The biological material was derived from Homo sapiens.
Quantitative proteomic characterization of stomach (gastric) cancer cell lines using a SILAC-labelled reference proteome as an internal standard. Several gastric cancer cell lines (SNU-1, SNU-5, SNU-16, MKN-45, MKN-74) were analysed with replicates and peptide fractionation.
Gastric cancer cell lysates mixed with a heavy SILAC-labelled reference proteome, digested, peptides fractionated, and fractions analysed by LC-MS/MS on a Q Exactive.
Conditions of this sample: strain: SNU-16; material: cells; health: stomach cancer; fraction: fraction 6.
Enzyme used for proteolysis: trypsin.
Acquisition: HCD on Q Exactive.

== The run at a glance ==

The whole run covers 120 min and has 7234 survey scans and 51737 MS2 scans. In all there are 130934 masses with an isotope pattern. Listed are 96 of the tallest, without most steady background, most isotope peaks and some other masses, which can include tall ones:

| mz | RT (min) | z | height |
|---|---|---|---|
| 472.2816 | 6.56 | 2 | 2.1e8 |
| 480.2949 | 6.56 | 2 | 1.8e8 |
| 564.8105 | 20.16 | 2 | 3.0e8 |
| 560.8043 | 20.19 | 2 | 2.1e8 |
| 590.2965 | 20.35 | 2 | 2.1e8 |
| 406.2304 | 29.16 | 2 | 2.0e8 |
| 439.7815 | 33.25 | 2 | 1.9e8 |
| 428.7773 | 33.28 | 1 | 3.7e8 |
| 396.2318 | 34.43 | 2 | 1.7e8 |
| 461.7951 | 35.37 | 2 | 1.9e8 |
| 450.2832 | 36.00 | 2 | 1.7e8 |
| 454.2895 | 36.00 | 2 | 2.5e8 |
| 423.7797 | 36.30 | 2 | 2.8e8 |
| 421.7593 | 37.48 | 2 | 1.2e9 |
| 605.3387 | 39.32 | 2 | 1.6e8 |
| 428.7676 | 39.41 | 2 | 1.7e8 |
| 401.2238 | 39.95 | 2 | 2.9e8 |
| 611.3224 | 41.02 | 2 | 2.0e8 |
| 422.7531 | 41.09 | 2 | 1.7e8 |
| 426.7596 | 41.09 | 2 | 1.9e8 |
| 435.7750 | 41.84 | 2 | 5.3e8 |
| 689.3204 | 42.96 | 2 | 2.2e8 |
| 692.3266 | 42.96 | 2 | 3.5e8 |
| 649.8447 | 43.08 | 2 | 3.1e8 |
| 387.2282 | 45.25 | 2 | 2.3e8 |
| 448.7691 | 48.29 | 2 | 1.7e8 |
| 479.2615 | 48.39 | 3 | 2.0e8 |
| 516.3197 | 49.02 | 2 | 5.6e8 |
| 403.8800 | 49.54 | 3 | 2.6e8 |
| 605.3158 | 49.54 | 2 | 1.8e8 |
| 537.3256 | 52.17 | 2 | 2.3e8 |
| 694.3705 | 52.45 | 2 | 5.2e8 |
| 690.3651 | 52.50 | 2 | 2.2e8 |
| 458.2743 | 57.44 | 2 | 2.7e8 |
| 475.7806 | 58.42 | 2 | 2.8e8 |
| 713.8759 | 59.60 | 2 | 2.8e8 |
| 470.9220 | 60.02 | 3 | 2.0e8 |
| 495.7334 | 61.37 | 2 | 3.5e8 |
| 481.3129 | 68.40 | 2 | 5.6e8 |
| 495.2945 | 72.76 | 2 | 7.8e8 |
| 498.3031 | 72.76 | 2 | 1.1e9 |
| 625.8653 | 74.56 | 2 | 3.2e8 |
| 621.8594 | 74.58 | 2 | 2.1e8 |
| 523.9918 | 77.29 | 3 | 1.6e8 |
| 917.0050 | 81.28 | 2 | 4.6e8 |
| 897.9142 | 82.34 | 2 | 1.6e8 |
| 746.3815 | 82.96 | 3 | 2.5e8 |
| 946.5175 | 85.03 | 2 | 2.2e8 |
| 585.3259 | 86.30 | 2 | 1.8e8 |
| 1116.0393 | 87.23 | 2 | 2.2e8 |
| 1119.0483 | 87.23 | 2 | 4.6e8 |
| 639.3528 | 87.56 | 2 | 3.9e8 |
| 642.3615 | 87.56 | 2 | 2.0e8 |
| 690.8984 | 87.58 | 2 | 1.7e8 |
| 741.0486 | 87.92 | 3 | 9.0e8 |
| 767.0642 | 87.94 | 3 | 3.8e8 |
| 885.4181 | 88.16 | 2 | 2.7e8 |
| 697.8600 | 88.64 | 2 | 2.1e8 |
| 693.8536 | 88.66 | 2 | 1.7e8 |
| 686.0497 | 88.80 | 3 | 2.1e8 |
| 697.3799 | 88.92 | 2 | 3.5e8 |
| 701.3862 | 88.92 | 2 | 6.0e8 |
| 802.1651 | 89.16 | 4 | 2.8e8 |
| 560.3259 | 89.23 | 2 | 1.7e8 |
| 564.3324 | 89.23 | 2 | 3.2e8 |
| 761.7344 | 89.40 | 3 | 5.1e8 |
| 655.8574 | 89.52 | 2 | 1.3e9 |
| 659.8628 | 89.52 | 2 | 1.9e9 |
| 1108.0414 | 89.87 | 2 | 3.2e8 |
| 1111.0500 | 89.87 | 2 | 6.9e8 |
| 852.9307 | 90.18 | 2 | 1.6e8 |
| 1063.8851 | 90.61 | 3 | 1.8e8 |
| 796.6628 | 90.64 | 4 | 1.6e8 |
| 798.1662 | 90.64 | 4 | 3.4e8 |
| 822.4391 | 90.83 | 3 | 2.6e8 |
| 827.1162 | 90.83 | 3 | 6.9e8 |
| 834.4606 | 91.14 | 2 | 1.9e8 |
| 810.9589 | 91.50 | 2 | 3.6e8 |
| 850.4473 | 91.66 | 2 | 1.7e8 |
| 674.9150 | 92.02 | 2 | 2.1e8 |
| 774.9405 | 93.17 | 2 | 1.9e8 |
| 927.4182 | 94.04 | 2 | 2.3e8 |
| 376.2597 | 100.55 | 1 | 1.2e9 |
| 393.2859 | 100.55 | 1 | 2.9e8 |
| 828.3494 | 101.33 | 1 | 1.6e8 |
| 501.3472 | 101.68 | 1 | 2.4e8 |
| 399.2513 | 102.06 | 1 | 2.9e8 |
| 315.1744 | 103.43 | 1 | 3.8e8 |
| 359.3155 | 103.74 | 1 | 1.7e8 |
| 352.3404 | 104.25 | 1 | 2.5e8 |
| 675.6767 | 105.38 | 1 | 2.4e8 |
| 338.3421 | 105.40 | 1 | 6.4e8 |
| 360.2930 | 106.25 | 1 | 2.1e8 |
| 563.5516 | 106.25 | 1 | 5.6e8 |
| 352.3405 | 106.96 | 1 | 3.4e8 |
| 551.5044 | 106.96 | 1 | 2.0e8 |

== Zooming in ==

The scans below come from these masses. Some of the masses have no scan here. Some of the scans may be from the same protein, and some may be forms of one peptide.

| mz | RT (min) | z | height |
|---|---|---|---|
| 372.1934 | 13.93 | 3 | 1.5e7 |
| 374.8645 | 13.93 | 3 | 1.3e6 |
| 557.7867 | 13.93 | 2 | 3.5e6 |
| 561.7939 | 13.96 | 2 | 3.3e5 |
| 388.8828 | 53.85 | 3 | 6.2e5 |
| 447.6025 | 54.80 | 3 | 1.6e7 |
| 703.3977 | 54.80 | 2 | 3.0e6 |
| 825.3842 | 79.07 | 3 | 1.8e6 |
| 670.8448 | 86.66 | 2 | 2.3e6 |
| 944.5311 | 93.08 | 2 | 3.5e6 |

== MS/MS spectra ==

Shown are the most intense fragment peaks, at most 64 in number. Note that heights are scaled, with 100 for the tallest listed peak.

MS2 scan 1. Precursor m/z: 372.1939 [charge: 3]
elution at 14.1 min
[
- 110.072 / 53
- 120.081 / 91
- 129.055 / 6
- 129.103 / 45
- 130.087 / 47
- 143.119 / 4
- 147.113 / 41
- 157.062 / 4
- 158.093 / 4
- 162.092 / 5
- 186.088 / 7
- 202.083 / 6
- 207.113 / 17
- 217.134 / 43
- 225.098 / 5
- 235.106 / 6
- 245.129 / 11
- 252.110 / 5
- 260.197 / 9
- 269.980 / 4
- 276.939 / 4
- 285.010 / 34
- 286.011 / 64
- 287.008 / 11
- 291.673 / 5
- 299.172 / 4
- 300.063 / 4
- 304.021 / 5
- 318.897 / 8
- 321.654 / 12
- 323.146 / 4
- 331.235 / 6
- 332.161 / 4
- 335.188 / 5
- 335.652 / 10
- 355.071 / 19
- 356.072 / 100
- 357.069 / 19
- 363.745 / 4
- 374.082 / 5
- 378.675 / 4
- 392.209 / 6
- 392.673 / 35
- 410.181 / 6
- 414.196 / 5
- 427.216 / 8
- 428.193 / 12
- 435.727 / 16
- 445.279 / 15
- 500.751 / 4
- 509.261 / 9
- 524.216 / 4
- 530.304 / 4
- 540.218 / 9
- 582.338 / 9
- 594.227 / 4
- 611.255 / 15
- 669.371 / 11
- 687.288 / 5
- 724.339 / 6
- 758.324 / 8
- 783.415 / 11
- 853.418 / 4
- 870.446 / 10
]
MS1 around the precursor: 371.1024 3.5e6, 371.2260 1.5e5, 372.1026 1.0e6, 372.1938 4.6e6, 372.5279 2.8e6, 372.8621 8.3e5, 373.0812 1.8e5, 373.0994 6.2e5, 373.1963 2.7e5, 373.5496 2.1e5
Ranked matches:
1. PFSNSHNALK	99%
Protein: Creatine kinase B-type (CKB, P12277)
Annotated peaks: 110.072 = imm(H); 120.081 = imm(F); 129.103 = y1-H2O; 130.087 = y1-NH3; 147.113 = y1; 158.093 = internal NA-CO; 186.088 = internal NA; 202.083 = internal SN; 217.134 = a2; 225.098 = internal SH; 245.129 = b2; 252.110 = internal HN; 260.197 = y2; 291.673 = y5²⁺; 299.172 = internal NAL; 323.146 = internal HNA; 331.235 = y3; 332.161 = b3; 335.188 = y6²⁺; 335.652 = b6²⁺; 392.209 = y7²⁺; 392.673 = b7²⁺; 410.181 = internal SHNA; 427.216 = y8-NH3²⁺; 428.193 = b8²⁺; 435.727 = y8²⁺; 445.279 = y4; 500.751 = y9-NH3²⁺; 509.261 = y9²⁺; 582.338 = y5; 669.371 = y6; 783.415 = y7; 853.418 = y8-NH3; 870.446 = y8

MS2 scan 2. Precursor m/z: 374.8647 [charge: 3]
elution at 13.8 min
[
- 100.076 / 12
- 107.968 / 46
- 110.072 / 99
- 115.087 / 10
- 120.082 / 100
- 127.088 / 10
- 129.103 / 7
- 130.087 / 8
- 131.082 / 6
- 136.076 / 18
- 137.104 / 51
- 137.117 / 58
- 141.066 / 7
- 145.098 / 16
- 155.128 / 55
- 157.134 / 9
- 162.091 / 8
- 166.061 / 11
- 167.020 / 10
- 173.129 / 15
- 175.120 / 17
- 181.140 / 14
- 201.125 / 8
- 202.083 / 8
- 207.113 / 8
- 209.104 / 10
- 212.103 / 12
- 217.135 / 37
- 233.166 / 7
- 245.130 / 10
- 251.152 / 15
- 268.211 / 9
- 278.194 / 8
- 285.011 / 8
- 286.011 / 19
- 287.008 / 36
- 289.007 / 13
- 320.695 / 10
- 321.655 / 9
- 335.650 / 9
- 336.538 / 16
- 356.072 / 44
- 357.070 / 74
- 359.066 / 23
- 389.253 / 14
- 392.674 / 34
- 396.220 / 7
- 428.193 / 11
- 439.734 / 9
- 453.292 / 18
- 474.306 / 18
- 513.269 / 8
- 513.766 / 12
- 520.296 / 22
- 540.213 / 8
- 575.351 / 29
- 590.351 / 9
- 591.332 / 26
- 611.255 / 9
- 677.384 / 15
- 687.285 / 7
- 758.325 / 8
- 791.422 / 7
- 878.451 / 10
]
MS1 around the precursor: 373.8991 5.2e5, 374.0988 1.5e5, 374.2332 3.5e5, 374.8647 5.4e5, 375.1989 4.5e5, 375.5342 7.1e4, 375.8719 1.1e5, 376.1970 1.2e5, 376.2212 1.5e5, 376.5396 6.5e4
Compared with scan 1, the neutral mass is about 8.01 Da heavier. The peaks in common include scan 1's b2, b6²⁺, b7²⁺ and b8²⁺. Moved by the same mass: that scan's y1 to 155.128, y2 to 268.211, y4 to 453.292, y5 to 590.351, y6 to 677.384.
Ranked matches:
1. PFSNSHNALK[+8.0142]	99%
Protein: Creatine kinase B-type (CKB, P12277)
Annotated peaks: 110.072 = imm(H); 120.082 = imm(F); 137.117 = y1-H2O; 155.128 = y1; 217.135 = a2; 245.130 = b2; 268.211 = y2; 335.650 = b6²⁺; 392.674 = b7²⁺; 396.220 = y7²⁺; 428.193 = b8²⁺; 439.734 = y8²⁺; 453.292 = y4; 513.269 = y9²⁺; 590.351 = y5; 677.384 = y6; 791.422 = y7; 878.451 = y8

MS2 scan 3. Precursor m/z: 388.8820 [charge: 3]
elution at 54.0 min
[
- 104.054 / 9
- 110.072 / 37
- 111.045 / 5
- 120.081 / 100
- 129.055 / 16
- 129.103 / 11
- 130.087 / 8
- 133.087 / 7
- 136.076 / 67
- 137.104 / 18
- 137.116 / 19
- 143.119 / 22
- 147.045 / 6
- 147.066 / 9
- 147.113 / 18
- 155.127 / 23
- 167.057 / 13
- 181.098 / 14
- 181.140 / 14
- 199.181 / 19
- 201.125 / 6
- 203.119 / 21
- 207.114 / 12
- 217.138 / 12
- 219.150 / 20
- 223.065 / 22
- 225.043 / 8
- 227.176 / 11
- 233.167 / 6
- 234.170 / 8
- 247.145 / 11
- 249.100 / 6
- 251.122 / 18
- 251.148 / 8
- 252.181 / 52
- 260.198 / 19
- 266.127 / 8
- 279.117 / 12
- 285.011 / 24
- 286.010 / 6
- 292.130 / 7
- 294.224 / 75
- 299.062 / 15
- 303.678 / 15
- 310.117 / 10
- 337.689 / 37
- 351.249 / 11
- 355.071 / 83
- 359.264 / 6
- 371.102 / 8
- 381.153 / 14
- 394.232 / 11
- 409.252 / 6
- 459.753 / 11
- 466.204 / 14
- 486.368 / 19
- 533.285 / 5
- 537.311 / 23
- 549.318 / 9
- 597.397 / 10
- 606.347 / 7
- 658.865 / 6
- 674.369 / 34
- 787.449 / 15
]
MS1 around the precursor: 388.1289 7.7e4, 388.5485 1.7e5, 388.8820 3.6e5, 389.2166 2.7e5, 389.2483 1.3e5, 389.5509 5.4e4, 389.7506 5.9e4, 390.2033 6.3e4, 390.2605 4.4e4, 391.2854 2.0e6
Ranked matches:
1. VFMLHQDLR[+6.0201]	99%
Protein: Histone-lysine N-methyltransferase EHMT2 (EHMT2, Q96KQ7)
Annotated peaks: 104.054 = imm(M); 110.072 = imm(H); 120.081 = imm(F); 181.140 = y1; 219.150 = a2; 247.145 = b2; 294.224 = y2; 337.689 = y5²⁺; 381.153 = internal HQD; 394.232 = y6²⁺; 409.252 = y3; 459.753 = y7²⁺; 533.285 = y8²⁺; 537.311 = y4; 674.369 = y5; 787.449 = y6

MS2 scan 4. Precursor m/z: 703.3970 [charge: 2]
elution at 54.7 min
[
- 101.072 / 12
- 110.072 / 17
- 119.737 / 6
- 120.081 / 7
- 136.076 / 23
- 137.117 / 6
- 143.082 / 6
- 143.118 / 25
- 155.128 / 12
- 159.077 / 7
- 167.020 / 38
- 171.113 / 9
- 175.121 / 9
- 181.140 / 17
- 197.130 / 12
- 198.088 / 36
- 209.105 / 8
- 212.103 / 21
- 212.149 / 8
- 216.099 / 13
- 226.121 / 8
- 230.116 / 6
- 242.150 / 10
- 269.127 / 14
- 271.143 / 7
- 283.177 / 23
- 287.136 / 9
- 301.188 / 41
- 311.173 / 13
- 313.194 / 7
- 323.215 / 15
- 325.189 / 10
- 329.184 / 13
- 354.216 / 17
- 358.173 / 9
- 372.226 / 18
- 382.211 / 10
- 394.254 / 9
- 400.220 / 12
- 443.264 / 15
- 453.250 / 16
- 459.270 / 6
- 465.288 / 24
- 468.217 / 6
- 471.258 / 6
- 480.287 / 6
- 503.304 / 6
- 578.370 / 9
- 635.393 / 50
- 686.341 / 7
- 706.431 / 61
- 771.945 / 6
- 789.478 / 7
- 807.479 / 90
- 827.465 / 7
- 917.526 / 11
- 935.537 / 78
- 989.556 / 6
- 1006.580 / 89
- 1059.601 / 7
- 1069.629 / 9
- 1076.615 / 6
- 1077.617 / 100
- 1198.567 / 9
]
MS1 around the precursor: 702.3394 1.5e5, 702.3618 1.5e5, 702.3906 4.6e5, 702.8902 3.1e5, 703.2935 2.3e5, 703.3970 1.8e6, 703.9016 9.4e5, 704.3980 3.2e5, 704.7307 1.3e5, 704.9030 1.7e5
Ranked matches:
1. GTGIAAQTAGIAAAAR[+6.0201]	99%
Protein: Small ribosomal subunit protein uS11m (MRPS11, P82912)
Annotated peaks: 101.072 = imm(Q); 143.082 = internal AA; 143.118 = internal GI-CO; 159.077 = b2; 171.113 = internal GI; 181.140 = y1; 198.088 = b3-H2O; 212.103 = internal QT-H2O; 216.099 = b3; 230.116 = internal QT; 242.150 = internal GIA; 271.143 = internal AAQ; 301.188 = a4; 311.173 = b4-H2O; 323.215 = y3; 329.184 = b4; 358.173 = internal QTAG; 372.226 = a5; 382.211 = b5-H2O; 394.254 = y4; 400.220 = b5; 443.264 = a6; 453.250 = b6-H2O; 459.270 = y10-H2O²⁺; 465.288 = y5; 471.258 = b6; 578.370 = y6; 635.393 = y7; 706.431 = y8; 789.478 = y9-H2O; 807.479 = y9; 917.526 = y10-H2O; 935.537 = y10; 989.556 = y11-NH3; 1006.580 = y11; 1059.601 = y12-H2O; 1077.617 = y12

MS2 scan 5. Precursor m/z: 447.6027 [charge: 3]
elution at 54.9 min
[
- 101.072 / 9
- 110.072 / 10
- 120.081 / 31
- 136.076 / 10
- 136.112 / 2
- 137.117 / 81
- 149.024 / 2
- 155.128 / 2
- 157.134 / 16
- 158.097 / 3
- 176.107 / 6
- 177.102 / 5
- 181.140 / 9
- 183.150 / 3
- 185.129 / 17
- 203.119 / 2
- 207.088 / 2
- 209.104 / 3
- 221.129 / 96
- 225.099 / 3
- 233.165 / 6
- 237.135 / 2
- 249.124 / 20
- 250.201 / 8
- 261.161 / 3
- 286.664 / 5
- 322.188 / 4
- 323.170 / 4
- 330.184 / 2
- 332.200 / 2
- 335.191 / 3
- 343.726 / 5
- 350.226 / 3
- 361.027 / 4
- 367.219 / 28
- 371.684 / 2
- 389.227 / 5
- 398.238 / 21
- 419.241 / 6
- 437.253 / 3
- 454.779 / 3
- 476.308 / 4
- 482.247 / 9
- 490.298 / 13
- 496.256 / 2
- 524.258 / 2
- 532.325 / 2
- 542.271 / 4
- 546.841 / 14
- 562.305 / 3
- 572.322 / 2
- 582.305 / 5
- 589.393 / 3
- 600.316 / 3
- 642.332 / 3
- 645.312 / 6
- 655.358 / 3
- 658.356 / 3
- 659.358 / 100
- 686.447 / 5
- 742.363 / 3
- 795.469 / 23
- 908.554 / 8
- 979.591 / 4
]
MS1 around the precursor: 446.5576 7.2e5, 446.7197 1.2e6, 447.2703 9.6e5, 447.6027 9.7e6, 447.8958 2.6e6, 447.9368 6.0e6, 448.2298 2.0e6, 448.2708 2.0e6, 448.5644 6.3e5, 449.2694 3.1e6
Ranked matches:
1. K[+8.0142]FEEIPIAHIK[+8.0142]	65%
Protein: Small ribosomal subunit protein uS11m (MRPS11, P82912), if the peptide is right
Annotated peaks: 110.072 = imm(H); 120.081 = imm(F); 137.117 = y1-H2O; 155.128 = y1; 250.201 = y2-H2O; 343.726 = y6²⁺; 476.308 = y4; 524.258 = b4-H2O; 542.271 = b4; 589.393 = y5; 655.358 = b5; 686.447 = y6

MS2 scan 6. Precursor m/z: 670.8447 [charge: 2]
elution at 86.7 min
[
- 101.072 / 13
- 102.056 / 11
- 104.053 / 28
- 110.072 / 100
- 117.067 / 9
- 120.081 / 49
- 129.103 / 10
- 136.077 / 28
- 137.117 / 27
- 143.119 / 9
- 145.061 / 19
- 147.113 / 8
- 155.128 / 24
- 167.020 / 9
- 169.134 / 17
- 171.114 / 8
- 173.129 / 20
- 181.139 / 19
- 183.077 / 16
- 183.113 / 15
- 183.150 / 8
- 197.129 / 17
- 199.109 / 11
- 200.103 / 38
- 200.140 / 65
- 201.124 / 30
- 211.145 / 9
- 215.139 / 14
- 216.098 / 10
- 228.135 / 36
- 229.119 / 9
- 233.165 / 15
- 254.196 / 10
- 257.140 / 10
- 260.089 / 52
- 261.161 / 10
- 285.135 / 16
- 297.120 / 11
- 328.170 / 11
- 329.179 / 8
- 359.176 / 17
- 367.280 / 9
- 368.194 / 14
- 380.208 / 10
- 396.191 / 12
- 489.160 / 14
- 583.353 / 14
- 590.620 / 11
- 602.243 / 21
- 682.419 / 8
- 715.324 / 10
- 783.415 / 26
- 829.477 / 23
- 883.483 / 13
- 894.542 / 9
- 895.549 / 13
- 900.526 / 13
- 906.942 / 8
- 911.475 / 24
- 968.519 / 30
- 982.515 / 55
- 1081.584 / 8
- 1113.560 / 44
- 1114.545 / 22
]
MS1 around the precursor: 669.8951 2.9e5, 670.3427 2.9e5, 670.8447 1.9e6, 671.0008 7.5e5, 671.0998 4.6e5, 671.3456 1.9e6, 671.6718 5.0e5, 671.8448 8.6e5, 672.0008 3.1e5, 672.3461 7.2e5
Ranked matches:
1. NLMAQLQETMR[+6.0201]	99%
Protein: GTPase-activating protein and VPS9 domain-containing protein 1 (GAPVD1, Q14C86)
Annotated peaks: 101.072 = imm(Q); 102.056 = imm(E); 104.053 = imm(M); 181.139 = y1; 200.140 = a2; 228.135 = b2; 359.176 = b3; 783.415 = y6; 911.475 = y7; 982.515 = y8; 1113.560 = y9

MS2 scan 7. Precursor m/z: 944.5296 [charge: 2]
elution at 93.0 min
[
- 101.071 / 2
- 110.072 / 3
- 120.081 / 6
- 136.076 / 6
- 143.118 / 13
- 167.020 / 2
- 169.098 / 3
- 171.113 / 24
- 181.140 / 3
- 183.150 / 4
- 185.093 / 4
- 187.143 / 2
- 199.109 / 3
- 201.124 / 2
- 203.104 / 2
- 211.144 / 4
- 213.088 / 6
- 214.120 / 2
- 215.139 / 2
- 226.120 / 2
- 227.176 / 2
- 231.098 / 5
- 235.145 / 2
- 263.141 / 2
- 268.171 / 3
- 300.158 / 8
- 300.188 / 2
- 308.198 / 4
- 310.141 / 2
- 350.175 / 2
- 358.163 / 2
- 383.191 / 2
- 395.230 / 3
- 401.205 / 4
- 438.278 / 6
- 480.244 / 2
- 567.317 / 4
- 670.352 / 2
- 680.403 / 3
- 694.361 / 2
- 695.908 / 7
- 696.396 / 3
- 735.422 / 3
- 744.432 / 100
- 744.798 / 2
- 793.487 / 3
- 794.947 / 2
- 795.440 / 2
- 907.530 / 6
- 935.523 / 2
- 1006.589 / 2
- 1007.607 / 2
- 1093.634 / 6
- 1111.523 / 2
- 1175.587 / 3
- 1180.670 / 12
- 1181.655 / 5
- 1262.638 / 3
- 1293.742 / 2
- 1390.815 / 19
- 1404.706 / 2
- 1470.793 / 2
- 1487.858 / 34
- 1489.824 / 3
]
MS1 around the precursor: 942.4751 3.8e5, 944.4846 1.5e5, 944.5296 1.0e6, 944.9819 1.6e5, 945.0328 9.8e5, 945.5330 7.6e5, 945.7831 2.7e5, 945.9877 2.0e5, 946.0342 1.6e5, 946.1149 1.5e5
Ranked matches:
1. AVETPPLSSVNLLEGLSR[+6.0201]	99%
Protein: GTPase-activating protein and VPS9 domain-containing protein 1 (GAPVD1, Q14C86)
Annotated peaks: 143.118 = a2; 171.113 = b2; 181.140 = y1; 183.150 = internal PL-CO; 199.109 = internal TP; 201.124 = internal LS; 203.104 = internal ET-CO; 211.144 = internal PL; 213.088 = internal ET-H2O; 214.120 = internal VN; 227.176 = internal LL; 231.098 = internal ET; 268.171 = y2; 300.158 = b3; 308.198 = internal PPL; 383.191 = b4-H2O; 395.230 = internal PPLS; 401.205 = b4; 438.278 = y4; 480.244 = b5-H2O; 567.317 = y5; 680.403 = y6; 695.908 = y13²⁺; 735.422 = y14-H2O²⁺; 744.432 = y14²⁺; 793.487 = y7; 794.947 = y15²⁺; 795.440 = b8; 907.530 = y8; 935.523 = p-H2O²⁺; 1006.589 = y9; 1093.634 = y10; 1180.670 = y11; 1293.742 = y12; 1390.815 = y13; 1487.858 = y14

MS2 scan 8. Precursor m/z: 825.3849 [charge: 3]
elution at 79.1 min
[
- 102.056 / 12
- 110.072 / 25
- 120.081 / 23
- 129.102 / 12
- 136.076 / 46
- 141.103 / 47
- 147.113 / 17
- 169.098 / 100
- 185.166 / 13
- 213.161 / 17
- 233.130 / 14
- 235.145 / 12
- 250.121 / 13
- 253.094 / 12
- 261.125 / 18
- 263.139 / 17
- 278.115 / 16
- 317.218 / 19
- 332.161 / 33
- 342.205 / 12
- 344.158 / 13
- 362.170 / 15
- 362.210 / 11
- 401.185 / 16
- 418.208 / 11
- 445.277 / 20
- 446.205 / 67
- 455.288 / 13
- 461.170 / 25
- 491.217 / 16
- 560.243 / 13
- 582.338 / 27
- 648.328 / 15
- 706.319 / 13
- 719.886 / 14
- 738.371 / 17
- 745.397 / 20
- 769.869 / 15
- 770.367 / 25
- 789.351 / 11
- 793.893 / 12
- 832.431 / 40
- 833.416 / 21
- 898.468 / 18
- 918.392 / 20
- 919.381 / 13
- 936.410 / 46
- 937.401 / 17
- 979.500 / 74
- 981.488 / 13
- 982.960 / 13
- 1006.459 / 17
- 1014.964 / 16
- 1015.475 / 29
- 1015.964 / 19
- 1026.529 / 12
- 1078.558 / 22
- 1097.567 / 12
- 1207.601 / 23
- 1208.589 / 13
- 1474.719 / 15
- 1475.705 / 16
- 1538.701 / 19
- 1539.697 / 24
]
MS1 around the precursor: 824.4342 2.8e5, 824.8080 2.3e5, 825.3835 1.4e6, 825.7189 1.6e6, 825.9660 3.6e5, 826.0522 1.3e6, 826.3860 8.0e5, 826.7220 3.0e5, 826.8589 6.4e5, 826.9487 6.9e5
Ranked matches:
1. PAYNPYTEPSM[+15.9949]EVFSYHQGLK	99%
Protein: Phenylalanine--tRNA ligase alpha subunit (FARSA, Q9Y285)
Annotated peaks: 102.056 = imm(E); 110.072 = imm(H); 120.081 = imm(F); 129.102 = y1-H2O; 136.076 = imm(Y); 141.103 = a2; 147.113 = y1; 169.098 = b2; 233.130 = internal PY-CO; 250.121 = internal YN-CO; 261.125 = internal PY; 278.115 = internal YN; 317.218 = y3; 332.161 = b3; 344.158 = internal PYT-H2O; 362.170 = internal PYT; 418.208 = a4; 445.277 = y4; 446.205 = b4; 461.170 = internal EPSM[+15.9949]; 491.217 = internal PYTE; 560.243 = internal PSM[+15.9949]EV; 582.338 = y5; 706.319 = b6; 745.397 = y6; 769.869 = y13²⁺; 770.367 = y13²⁺ isotope; 789.351 = b7-H2O; 832.431 = y7; 918.392 = b8-H2O; 919.381 = b8-NH3; 936.410 = b8; 979.500 = y8; 1006.459 = y17-NH3²⁺; 1014.964 = y17²⁺; 1078.558 = y9; 1207.601 = y10

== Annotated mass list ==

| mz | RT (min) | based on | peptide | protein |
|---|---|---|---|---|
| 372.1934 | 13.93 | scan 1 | PFSNSHNALK | CKB |
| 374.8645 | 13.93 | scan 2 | PFSNSHNALK[+8.0142] | CKB |
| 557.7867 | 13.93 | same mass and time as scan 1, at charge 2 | PFSNSHNALK | CKB |
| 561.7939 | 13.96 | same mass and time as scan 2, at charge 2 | PFSNSHNALK[+8.0142] | CKB |
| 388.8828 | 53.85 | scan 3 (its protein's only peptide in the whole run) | VFMLHQDLR[+6.0201] | EHMT2 (rests on one peptide) |
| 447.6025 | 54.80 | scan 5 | K[+8.0142]FEEIPIAHIK[+8.0142] (uncertain) | MRPS11, if the peptide is right |
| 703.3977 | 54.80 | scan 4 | GTGIAAQTAGIAAAAR[+6.0201] | MRPS11 |
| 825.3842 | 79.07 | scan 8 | PAYNPYTEPSM[+15.9949]EVFSYHQGLK | FARSA |
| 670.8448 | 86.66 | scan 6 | NLMAQLQETMR[+6.0201] | GAPVD1 |
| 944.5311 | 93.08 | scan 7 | AVETPPLSSVNLLEGLSR[+6.0201] | GAPVD1 |

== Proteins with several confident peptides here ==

- Scans 6 and 7: 2 peptides of GTPase-activating protein and VPS9 domain-containing protein 1 (GAPVD1, Q14C86). These scans cover residues 387-404 and 1176-1186 of its 1478 residues.